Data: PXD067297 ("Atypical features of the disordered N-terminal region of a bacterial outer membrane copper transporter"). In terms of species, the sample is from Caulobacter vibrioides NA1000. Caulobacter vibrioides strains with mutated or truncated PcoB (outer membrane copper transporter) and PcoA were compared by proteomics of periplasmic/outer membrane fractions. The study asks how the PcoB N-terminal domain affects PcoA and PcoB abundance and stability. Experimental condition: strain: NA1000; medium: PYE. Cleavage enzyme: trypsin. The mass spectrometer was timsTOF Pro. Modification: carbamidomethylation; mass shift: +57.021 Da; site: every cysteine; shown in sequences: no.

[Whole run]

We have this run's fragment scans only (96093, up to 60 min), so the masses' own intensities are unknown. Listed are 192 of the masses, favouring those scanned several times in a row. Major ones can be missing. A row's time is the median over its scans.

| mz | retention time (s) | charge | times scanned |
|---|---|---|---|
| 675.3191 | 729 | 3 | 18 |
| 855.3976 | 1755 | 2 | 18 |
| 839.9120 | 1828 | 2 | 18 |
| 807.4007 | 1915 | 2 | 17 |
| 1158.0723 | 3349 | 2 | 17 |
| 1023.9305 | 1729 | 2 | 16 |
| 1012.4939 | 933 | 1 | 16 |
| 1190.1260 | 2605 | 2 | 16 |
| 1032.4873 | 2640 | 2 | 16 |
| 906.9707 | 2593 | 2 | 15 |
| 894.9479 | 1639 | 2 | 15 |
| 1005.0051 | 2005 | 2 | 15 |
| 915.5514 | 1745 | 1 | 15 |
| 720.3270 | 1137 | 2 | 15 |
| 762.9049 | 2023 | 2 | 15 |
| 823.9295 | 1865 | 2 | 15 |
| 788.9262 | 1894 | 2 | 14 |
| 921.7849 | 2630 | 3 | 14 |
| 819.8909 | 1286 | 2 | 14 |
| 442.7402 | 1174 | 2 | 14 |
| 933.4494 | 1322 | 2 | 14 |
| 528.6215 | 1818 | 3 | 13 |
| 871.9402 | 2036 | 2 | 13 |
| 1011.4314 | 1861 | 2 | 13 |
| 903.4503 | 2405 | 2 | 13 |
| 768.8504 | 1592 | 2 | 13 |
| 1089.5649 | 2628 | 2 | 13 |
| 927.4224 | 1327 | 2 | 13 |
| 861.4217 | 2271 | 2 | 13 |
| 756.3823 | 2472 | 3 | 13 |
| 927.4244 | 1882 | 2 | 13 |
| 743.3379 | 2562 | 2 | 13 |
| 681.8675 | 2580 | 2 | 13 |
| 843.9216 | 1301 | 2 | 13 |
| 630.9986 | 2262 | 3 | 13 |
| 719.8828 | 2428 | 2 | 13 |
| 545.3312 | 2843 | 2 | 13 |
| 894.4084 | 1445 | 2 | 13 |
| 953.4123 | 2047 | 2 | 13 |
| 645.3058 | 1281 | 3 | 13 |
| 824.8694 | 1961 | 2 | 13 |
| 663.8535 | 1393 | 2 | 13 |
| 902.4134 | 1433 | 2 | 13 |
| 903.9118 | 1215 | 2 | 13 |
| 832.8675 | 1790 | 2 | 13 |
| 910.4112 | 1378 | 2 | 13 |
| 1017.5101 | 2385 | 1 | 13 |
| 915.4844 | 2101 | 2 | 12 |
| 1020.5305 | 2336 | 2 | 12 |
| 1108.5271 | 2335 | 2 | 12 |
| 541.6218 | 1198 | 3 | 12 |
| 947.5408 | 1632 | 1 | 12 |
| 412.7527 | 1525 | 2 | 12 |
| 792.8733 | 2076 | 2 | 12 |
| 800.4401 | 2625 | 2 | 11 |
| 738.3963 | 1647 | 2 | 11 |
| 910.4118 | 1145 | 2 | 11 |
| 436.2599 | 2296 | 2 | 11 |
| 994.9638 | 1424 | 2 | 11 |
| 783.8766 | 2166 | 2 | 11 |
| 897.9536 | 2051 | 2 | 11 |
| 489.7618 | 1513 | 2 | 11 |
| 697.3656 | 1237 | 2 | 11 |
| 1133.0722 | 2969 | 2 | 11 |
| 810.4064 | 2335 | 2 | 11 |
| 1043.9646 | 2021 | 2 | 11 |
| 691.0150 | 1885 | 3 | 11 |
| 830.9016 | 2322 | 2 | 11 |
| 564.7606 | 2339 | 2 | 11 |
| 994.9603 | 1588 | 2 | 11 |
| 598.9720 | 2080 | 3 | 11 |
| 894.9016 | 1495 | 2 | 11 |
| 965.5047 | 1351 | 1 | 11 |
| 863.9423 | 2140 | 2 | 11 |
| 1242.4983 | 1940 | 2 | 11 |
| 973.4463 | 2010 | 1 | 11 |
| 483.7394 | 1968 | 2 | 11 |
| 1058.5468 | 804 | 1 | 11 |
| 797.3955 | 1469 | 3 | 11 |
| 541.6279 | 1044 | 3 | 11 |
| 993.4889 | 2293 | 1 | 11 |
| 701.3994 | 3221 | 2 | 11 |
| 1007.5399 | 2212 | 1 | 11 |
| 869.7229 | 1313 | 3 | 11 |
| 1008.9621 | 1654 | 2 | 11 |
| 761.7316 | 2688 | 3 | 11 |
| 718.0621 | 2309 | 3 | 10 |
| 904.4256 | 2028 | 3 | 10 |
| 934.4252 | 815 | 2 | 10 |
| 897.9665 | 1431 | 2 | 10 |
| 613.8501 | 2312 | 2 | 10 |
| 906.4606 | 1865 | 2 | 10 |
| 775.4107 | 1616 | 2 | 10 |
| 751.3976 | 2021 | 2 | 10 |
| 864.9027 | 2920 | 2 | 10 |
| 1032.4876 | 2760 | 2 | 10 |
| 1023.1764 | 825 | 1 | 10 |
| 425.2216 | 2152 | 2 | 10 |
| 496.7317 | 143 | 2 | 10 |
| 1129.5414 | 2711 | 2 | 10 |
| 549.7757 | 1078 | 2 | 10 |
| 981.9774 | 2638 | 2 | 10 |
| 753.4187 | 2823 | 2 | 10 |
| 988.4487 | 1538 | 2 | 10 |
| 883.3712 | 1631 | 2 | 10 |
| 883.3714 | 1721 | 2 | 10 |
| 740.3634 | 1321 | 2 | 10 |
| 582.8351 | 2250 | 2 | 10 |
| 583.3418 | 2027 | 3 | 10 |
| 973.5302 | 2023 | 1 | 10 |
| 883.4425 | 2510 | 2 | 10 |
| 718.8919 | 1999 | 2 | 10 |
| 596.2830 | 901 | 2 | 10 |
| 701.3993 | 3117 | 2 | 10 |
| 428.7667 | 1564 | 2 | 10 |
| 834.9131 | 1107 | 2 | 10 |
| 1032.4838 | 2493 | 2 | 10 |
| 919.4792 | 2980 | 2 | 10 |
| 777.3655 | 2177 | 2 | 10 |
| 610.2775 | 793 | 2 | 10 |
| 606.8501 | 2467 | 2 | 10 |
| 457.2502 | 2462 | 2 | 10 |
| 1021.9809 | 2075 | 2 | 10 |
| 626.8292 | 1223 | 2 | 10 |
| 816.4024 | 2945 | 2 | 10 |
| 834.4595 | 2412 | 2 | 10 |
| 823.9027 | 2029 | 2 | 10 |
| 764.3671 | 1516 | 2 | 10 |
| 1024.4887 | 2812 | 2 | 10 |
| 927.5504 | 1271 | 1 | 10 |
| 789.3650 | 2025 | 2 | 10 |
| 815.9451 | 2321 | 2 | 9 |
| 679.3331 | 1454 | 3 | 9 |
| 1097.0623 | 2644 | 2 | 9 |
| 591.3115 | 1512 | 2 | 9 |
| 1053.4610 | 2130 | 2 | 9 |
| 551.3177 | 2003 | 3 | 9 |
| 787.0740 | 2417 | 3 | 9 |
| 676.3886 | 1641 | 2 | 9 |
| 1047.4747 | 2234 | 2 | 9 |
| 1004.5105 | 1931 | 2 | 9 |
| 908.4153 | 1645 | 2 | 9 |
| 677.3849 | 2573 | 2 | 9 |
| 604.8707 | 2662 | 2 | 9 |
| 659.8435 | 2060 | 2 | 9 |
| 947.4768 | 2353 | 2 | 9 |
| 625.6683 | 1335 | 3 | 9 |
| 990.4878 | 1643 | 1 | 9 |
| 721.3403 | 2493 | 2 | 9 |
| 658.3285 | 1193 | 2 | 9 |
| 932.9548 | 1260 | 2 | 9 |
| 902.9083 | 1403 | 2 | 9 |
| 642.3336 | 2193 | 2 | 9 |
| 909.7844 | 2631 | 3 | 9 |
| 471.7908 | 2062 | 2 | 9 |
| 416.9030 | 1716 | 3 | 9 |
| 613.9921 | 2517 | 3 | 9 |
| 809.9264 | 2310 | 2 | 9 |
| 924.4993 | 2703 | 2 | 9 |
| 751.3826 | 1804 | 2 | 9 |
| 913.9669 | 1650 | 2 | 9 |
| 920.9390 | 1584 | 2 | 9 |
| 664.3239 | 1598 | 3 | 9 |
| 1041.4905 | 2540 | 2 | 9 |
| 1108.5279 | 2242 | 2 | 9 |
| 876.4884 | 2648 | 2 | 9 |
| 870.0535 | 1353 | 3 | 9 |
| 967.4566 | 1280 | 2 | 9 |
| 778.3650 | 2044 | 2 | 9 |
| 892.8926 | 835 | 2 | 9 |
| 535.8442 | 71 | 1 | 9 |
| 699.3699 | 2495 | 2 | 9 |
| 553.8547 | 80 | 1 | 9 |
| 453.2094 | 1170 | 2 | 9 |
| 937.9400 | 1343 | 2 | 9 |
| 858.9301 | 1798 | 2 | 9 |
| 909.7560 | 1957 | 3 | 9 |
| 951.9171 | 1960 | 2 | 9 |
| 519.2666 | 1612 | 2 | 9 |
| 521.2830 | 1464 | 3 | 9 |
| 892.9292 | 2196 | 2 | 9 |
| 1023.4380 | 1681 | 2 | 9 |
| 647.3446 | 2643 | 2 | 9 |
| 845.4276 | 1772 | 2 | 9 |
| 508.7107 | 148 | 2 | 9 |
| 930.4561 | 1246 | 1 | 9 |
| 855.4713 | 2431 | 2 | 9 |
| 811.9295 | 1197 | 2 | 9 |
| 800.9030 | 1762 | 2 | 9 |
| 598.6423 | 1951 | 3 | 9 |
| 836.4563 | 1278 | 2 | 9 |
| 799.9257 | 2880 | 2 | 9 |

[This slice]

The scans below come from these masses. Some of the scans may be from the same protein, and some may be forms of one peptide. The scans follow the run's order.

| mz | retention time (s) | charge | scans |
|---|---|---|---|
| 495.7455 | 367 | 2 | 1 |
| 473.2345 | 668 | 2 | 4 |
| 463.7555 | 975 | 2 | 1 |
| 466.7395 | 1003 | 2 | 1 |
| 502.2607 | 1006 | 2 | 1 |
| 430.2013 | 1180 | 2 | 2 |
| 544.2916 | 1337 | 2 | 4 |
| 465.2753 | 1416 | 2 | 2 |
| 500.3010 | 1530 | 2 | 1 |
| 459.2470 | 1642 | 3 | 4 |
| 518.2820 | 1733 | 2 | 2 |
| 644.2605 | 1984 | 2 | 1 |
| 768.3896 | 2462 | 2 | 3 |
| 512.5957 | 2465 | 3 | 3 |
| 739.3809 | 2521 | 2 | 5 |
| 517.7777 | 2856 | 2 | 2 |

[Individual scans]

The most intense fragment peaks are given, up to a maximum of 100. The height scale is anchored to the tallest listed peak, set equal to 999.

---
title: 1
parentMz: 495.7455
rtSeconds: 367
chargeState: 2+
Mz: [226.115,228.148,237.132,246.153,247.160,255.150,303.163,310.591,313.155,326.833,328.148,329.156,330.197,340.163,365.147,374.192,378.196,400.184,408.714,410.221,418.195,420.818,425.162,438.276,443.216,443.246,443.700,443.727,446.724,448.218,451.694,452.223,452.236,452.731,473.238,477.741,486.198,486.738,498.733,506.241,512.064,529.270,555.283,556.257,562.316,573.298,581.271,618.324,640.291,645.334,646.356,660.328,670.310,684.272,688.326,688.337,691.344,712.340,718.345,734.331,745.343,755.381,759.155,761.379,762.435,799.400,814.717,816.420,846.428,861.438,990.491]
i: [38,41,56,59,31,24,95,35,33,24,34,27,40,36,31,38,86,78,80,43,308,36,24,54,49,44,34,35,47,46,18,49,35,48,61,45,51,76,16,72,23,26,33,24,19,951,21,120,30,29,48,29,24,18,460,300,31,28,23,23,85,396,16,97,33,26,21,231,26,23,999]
Suggested sequence: SSKDPTEAR (prob. 0.99)
From: DNA gyrase subunit A (gyrA, A0A0H3C8L4)
Peak labels:
990.491 prec
573.298 y5
688.326 y6
418.195 b4
816.420 y7
303.163 b3
745.343 b7
408.714 y7^2+
400.184 b4-H2O
486.738 prec-H2O^2+
246.153 y2
443.216 y8-H2O^2+
452.236 y8^2+
328.148 internal-PTE
555.283 y5-H2O
799.400 y7-NH3
670.310 y6-H2O

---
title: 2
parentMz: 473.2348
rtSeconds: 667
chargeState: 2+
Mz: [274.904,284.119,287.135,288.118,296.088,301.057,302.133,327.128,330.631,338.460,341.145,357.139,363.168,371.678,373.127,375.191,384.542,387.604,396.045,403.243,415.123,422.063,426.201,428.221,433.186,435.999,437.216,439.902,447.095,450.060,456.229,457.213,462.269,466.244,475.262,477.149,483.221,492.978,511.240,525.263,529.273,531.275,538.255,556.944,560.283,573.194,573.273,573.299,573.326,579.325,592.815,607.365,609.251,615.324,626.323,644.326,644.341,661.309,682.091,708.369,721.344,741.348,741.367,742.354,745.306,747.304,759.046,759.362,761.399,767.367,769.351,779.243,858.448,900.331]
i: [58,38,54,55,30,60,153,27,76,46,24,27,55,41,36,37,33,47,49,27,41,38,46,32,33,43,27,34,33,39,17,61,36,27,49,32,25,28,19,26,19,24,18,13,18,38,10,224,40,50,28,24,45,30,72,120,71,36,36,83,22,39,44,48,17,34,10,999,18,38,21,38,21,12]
Suggested sequence: SVDATPAER (prob. 0.99)
From: DNA gyrase subunit A (gyrA, A0A0H3C8L4)
Peak labels:
759.362 y7
573.299 y5
302.133 b3
626.323 y6-H2O
644.341 y6
288.118 internal-DAT
287.135 y2-NH3
371.678 y7-NH3^2+
741.348 y7-H2O
284.119 b3-H2O
375.191 y3
858.448 y8

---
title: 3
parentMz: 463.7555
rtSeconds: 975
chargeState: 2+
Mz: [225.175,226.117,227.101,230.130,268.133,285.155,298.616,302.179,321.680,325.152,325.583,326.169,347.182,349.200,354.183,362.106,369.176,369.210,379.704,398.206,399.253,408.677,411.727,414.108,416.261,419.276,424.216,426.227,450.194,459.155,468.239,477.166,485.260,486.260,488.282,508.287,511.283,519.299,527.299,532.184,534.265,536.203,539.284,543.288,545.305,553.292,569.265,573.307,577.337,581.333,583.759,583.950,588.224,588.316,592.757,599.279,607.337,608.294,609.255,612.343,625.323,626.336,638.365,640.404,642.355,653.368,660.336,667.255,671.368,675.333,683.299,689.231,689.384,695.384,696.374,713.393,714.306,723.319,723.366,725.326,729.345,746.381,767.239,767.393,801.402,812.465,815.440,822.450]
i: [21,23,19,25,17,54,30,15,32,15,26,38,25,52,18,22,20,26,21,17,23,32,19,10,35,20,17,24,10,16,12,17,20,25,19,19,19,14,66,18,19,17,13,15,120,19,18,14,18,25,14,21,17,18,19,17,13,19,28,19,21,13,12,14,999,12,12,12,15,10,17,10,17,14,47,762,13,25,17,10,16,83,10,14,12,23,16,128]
Suggested sequence: NVAPEVAAR (prob. 0.99)
From: N-(5'-phosphoribosyl)anthranilate isomerase (trpF, P12289)
Peak labels:
642.355 y6
713.393 y7
545.305 y5
285.155 b3
326.169 internal-PEV
416.261 y4
321.680 y6^2+
812.465 y8
227.101 internal-PE
695.384 y7-H2O

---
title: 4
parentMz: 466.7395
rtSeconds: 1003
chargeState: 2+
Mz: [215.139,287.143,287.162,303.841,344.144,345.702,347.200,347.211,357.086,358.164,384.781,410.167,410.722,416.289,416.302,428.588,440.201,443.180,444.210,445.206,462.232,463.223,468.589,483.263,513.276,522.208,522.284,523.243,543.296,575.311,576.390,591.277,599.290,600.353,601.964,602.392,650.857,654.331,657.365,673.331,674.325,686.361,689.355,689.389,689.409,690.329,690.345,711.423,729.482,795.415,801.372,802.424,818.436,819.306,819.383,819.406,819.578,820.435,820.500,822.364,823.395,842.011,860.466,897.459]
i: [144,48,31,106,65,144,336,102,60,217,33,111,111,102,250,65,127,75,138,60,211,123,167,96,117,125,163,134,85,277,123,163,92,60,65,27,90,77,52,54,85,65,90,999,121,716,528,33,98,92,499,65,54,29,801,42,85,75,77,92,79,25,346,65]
Suggested sequence: IEDIDATR (prob. 0.99)
From: tRNA synthetase class I, catalytic domain protein (CCNA_02288, A0A0H3CAA8)
Peak labels:
819.383 y7
690.345 y6
801.372 y7-H2O
347.200 y3
575.311 y5
358.164 b3
462.232 y4
215.139 a2
344.144 internal-DID
445.206 y4-NH3

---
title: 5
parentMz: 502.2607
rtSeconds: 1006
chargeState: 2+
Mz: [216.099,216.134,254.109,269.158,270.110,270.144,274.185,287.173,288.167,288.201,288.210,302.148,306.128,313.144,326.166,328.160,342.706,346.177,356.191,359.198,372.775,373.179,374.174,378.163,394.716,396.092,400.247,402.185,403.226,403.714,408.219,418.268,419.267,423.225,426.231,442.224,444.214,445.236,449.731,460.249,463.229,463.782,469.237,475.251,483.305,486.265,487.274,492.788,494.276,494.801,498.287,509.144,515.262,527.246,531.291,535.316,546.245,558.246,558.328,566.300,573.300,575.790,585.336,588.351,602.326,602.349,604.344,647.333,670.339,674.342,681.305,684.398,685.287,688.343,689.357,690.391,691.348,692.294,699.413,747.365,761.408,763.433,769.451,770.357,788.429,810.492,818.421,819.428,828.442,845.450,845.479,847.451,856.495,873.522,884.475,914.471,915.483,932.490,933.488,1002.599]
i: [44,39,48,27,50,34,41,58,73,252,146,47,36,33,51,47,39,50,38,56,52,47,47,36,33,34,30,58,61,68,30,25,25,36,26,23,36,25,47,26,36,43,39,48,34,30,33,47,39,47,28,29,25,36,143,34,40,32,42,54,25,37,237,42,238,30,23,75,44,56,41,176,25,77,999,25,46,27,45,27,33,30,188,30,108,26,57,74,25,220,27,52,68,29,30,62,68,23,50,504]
Suggested sequence: ASGVSAQDLR (prob. 0.99)
From: tRNA synthetase class I, catalytic domain protein (CCNA_02288, A0A0H3CAA8)
Peak labels:
689.357 y6
288.201 y2
602.326 y5
845.450 y8
531.291 y4
788.429 y7
914.471 y9-H2O
403.226 y3
216.099 b3
423.225 y8^2+
394.716 y7^2+
932.490 y9
Another precursor seems to contribute: RSEIVLASK (2+), giving y4 418.268, b4 486.265, b5 585.336, b8 856.495

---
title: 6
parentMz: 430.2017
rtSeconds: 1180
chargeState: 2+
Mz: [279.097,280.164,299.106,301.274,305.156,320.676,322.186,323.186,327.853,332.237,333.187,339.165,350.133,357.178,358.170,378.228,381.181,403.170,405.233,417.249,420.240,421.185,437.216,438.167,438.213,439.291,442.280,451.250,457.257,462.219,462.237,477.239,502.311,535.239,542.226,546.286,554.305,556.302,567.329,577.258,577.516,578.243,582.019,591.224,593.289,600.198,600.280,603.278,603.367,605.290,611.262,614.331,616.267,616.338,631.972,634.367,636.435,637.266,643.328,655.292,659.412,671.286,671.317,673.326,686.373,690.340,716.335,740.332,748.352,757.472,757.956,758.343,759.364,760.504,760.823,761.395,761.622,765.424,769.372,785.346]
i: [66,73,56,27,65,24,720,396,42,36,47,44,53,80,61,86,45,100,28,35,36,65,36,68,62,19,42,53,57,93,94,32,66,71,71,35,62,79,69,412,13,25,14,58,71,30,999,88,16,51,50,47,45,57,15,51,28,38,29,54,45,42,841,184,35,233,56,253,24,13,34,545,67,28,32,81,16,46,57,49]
Suggested sequence: TSAYDFR (prob. 0.99)
From: DNA gyrase subunit A (gyrA, A0A0H3C8L4)
Peak labels:
600.280 y4
671.317 y5
322.186 y2
758.343 y6
740.332 y6-H2O
279.097 internal-YD
437.216 y3

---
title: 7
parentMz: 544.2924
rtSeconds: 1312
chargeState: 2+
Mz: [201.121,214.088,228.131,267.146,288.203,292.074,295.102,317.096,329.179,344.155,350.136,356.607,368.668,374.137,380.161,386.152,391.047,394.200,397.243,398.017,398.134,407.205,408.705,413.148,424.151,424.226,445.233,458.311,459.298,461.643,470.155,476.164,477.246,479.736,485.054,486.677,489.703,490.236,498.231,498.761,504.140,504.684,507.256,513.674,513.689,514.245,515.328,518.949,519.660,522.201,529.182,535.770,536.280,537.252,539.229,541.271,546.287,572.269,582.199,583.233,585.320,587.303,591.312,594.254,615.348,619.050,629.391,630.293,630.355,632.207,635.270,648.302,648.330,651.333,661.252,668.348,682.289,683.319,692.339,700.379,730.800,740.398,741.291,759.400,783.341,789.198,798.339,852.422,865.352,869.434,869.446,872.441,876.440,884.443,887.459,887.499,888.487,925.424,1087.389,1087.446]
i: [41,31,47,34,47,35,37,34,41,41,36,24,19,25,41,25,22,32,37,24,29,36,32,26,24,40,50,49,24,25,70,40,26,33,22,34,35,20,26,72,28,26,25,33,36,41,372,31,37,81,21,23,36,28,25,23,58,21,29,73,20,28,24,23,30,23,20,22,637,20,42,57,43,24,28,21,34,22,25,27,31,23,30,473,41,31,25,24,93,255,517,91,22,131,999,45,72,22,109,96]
Suggested sequence: TVQEDGGLIR (prob. 0.99)
From: DNA gyrase subunit A (gyrA, A0A0H3C8L4)
Peak labels:
887.459 y8
630.355 y6
869.446 y8-H2O
759.400 y7
515.328 y5
458.311 y4
288.203 y2
201.121 b2
783.341 b8-NH3
329.179 b3
535.770 prec-NH3^2+

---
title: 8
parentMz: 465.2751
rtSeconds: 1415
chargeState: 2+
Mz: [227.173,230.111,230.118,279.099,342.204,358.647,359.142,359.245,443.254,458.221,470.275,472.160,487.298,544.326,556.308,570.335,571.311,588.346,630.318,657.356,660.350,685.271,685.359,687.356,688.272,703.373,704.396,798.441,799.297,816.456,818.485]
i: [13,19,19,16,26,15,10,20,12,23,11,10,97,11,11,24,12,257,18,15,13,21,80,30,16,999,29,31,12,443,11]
Suggested sequence: ILDTQIAR (prob. 0.99)
From: TolQ protein (tolQ, A0A0H3CBC4)
Peak labels:
703.373 y6
816.456 y7
588.346 y5
487.298 y4
685.359 y6-H2O
798.441 y7-H2O
342.204 b3
570.335 y5-H2O
458.221 internal-LDTQ
359.245 y3
230.111 internal-TQ
227.173 b2
571.311 b5
443.254 b4
470.275 y4-NH3

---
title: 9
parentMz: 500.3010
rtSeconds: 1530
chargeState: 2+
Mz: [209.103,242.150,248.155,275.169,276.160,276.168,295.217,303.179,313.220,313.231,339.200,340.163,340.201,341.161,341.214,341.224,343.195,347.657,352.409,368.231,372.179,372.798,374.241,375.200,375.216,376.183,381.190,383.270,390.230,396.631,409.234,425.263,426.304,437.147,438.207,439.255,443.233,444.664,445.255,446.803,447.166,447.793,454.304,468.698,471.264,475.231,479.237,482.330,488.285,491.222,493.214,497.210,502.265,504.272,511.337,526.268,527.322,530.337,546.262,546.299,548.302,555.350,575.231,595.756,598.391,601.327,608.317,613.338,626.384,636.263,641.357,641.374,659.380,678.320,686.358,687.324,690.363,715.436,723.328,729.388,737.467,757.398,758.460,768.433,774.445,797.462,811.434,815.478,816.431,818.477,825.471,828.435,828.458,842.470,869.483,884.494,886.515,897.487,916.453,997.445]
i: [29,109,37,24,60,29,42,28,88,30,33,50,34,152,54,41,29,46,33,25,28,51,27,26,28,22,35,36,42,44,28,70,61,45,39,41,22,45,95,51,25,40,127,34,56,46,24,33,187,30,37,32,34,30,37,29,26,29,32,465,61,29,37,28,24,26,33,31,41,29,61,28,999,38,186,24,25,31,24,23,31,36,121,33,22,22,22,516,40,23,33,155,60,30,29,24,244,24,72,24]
Suggested sequence: LAGVLTAAQR (prob. 0.99)
From: LacI-family transcriptional regulator (CCNA_01699, A0A0H3CA26)
Peak labels:
659.380 y6
815.478 y8
546.299 y5
886.515 y9
454.304 b5
758.460 y7
242.150 b3
445.255 y4
426.304 a5
341.214 b4
626.384 b7
825.471 b9
555.350 b6
869.483 y9-NH3
303.179 y2
641.374 y6-H2O
598.391 a7
797.462 y8-H2O

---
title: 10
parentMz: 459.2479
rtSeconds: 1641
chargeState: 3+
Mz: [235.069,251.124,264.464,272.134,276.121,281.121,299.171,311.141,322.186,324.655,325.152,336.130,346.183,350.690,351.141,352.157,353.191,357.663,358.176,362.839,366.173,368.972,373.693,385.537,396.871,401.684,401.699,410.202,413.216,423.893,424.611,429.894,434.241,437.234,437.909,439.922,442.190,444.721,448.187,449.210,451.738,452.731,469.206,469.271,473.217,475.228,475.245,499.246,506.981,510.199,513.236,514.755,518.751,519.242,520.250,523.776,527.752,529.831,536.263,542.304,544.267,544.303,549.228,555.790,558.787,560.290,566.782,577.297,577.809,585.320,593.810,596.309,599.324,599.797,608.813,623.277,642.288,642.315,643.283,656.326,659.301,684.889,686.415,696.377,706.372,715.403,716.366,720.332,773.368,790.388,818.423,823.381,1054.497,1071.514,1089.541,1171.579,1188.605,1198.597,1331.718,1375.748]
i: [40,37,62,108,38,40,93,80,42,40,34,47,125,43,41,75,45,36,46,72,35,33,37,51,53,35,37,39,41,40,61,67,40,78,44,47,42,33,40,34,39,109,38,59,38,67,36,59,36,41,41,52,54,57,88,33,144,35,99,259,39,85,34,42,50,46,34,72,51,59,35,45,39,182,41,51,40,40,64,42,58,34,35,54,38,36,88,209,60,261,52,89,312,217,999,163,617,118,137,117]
Suggested sequence: not identified

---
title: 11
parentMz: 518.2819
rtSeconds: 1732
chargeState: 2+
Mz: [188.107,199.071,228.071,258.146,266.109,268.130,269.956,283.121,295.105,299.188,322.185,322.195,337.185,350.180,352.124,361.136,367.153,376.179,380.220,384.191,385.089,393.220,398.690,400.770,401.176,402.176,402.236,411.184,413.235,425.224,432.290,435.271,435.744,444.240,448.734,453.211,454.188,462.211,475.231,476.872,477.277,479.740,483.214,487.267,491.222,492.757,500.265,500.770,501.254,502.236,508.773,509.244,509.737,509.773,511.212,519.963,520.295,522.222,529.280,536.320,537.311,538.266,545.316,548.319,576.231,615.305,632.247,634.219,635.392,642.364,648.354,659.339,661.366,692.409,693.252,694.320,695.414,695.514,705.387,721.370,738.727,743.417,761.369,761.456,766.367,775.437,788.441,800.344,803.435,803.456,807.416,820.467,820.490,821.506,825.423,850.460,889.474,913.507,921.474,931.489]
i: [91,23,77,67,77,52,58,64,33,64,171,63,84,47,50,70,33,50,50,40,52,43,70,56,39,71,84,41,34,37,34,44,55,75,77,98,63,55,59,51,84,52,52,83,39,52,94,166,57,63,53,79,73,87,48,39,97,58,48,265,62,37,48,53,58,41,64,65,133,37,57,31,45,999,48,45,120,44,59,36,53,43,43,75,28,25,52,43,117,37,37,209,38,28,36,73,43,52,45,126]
Suggested sequence: NTQGVTIFR (prob. 0.99)
From: DNA gyrase subunit A (gyrA, A0A0H3C8L4)
Peak labels:
692.409 y6
536.320 y4
820.467 y7
322.185 y2
635.392 y5
803.435 y7-NH3
509.773 prec-NH3^2+
258.146 internal-GVT
483.214 b5-NH3
435.271 y3
401.176 b4
199.071 b2-NH3

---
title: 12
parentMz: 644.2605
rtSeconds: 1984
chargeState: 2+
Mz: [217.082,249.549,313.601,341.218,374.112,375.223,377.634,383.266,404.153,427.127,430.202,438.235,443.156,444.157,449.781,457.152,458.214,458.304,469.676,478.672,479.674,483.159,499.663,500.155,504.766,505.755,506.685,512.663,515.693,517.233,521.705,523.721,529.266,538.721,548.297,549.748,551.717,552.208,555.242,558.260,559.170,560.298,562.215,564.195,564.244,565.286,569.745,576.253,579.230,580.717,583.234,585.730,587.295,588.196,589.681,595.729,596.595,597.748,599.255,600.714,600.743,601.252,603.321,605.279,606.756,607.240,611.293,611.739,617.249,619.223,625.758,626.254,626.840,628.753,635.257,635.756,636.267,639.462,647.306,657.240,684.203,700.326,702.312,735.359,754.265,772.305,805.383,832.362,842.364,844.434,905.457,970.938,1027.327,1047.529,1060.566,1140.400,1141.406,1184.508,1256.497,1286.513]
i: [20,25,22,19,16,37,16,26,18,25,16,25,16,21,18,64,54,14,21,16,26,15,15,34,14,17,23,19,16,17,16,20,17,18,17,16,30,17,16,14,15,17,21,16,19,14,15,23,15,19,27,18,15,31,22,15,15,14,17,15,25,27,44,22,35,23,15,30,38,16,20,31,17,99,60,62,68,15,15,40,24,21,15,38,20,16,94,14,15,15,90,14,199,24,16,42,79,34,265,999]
Suggested sequence: not identified

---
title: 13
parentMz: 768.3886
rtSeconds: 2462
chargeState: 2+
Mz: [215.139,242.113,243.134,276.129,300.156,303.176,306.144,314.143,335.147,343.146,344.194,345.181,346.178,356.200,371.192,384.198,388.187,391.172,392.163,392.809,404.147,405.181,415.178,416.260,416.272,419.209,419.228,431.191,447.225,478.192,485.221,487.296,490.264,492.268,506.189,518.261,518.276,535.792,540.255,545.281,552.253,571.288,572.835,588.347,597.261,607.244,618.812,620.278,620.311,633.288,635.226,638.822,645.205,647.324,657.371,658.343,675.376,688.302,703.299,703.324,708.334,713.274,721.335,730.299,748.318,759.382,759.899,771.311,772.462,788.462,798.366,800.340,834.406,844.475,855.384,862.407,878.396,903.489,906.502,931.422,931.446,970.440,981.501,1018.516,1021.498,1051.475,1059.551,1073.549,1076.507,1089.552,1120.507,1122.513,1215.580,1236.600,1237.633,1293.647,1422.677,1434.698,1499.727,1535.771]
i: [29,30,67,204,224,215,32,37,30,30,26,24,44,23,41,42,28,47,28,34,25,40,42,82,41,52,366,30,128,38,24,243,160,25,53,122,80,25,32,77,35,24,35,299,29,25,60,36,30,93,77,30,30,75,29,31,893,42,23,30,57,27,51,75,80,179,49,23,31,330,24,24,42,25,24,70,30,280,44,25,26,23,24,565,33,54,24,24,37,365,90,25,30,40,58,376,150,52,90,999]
Suggested sequence: LEGFADDLSTAIQR (prob. 0.99)
From: TolQ protein (tolQ, A0A0H3CBC4)
Peak labels:
1535.771 prec
675.376 y6
1018.516 y9
1293.647 y12
419.228 a4
1089.552 y10
788.462 y7
588.347 y5
903.489 y8
487.296 y4
300.156 b3
303.176 y2
759.382 prec-H2O^2+
490.264 a5
1422.677 y13
447.225 b4
518.261 b5
633.288 b6
1120.507 b11
416.260 y3
748.318 b7
545.281 y10^2+
730.299 b7-H2O
647.324 y12^2+
243.134 b2
618.812 y11^2+
658.343 y6-NH3
703.324 y13-NH3^2+
1215.580 b12-H2O
657.371 y6-H2O
215.139 a2

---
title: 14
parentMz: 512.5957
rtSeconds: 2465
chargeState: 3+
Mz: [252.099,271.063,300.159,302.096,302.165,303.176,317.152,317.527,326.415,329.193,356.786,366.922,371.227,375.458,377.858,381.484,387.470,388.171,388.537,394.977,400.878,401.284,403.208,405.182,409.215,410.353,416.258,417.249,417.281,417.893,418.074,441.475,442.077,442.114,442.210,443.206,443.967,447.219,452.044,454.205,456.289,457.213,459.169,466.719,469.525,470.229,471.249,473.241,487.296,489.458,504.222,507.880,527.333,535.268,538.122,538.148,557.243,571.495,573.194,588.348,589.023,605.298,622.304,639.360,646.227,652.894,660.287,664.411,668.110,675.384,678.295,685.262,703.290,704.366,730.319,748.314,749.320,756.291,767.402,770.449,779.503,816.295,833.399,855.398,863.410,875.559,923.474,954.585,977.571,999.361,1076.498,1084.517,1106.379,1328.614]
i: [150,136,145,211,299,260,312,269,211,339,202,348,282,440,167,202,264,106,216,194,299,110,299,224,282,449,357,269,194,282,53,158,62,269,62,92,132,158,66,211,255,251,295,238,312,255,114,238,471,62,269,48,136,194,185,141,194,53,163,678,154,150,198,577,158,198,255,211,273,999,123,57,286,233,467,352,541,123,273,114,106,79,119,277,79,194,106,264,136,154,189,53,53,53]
The same neutral mass as scan 13, at another charge and at about the same time. Shared peaks include scan 13's b3, b4, b7, y2, y3, y4, y5 and y6.
Suggested sequence: LEGFADDLSTAIQR (prob. 0.99)
From: TolQ protein (tolQ, A0A0H3CBC4)
Peak labels:
675.384 y6
588.348 y5
487.296 y4
730.319 b7-H2O
416.258 y3
748.314 b7
329.193 y6-H2O^2+
303.176 y2
302.096 internal-ADD
447.219 b4
300.159 b3
770.449 y7-H2O

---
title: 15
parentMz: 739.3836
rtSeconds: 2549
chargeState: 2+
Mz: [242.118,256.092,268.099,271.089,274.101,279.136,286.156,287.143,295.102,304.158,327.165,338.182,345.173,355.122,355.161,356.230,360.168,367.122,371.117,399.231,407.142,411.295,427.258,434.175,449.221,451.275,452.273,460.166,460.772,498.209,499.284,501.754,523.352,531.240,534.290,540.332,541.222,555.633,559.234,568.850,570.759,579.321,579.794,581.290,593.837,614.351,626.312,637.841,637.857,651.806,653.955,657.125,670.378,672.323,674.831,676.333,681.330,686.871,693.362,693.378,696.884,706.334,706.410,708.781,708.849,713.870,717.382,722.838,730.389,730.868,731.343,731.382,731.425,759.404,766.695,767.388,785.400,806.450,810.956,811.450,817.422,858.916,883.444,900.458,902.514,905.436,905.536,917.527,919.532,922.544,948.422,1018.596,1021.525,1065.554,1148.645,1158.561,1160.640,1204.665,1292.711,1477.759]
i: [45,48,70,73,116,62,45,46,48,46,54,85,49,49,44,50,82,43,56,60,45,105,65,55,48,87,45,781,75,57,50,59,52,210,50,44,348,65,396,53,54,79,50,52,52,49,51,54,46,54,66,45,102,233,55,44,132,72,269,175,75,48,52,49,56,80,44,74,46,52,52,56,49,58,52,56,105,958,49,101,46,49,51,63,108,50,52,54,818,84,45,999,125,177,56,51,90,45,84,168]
Suggested sequence: DASGEVILNQLYR (prob. 0.99)
From: DNA gyrase subunit A (gyrA, A0A0H3C8L4)
Peak labels:
1018.596 y8
806.450 y6
919.532 y7
460.166 b5
559.234 b6
541.222 b6-H2O
693.362 y5
672.323 b7
531.240 a6
1477.759 prec
274.101 b3
902.514 y7-NH3
785.400 b8
338.182 y2
579.321 y4
767.388 b8-H2O
637.841 y11-NH3^2+
593.837 y10-H2O^2+
730.868 prec-NH3^2+
256.092 b3-H2O
1204.665 y10
676.333 y5-NH3

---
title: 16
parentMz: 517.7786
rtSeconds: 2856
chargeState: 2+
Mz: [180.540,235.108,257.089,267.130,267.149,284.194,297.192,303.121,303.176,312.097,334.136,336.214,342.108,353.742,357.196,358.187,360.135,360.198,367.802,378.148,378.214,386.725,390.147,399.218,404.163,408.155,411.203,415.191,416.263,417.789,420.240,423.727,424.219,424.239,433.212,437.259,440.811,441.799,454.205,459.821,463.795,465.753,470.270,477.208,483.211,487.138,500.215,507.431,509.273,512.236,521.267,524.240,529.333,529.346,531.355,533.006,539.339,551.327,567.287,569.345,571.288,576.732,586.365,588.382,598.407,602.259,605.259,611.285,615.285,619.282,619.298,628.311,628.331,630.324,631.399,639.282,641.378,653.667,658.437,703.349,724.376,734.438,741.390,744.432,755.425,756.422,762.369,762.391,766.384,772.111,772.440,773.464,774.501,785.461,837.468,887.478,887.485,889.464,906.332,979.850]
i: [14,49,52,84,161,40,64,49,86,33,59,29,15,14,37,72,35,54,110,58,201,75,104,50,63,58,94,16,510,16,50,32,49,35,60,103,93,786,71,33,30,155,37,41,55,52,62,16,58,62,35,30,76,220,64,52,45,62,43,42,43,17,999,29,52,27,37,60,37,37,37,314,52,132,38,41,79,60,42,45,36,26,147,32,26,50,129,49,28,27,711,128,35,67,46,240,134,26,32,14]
Suggested sequence: FDWGLLAGR (prob. 0.90)
From: N-(5'-phosphoribosyl)anthranilate isomerase (trpF, P12289)
Peak labels:
586.365 y6
772.440 y7
416.263 y4
887.478 y8
529.346 y5
378.214 y7-NH3^2+
303.176 y3
386.725 y7^2+
235.108 a2
569.345 y6-NH3
284.194 internal-GLL
619.282 b5
755.425 y7-NH3

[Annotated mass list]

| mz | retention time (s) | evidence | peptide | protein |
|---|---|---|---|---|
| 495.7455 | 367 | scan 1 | SSKDPTEAR | gyrA |
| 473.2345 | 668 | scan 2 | SVDATPAER | gyrA |
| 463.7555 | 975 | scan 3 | NVAPEVAAR | trpF |
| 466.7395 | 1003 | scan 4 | IEDIDATR | tRNA synthetase class I, catalytic domain protein (A0A0H3CAA8) |
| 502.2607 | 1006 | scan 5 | ASGVSAQDLR | tRNA synthetase class I, catalytic domain protein (A0A0H3CAA8) |
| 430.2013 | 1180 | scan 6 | TSAYDFR | gyrA |
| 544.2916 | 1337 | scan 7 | TVQEDGGLIR | gyrA |
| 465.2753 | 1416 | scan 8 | ILDTQIAR | tolQ |
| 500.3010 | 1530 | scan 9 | LAGVLTAAQR | LacI-family transcriptional regulator (A0A0H3CA26) |
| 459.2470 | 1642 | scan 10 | unlabelled | - |
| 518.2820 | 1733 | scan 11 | NTQGVTIFR | gyrA |
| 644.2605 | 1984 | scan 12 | unlabelled | - |
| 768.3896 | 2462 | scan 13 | LEGFADDLSTAIQR | tolQ |
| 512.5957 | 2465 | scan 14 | LEGFADDLSTAIQR | tolQ |
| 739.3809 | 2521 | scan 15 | DASGEVILNQLYR | gyrA |
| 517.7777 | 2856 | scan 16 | FDWGLLAGR | trpF |

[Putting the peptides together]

- Scans 1, 2, 6, 7, 11 and 15: 6 peptides of DNA gyrase subunit A (gyrA, A0A0H3C8L4). These scans cover residues 318-330, 407-415, 440-449, 744-752, 817-823 and 879-887 of its 919 residues.
- Scans 3 and 16: 2 peptides of N-(5'-phosphoribosyl)anthranilate isomerase (trpF, P12289). These scans cover residues 41-49 and 152-160 of its 219 residues.
- Scans 4 and 5: 2 peptides of tRNA synthetase class I, catalytic domain protein (CCNA_02288, A0A0H3CAA8). These scans cover residues 41-48 and 264-273 of its 279 residues.
- Scans 8, 13 and 14: 2 peptides of TolQ protein (tolQ, A0A0H3CBC4). These scans cover residues 118-125 and 213-226 of its 232 residues.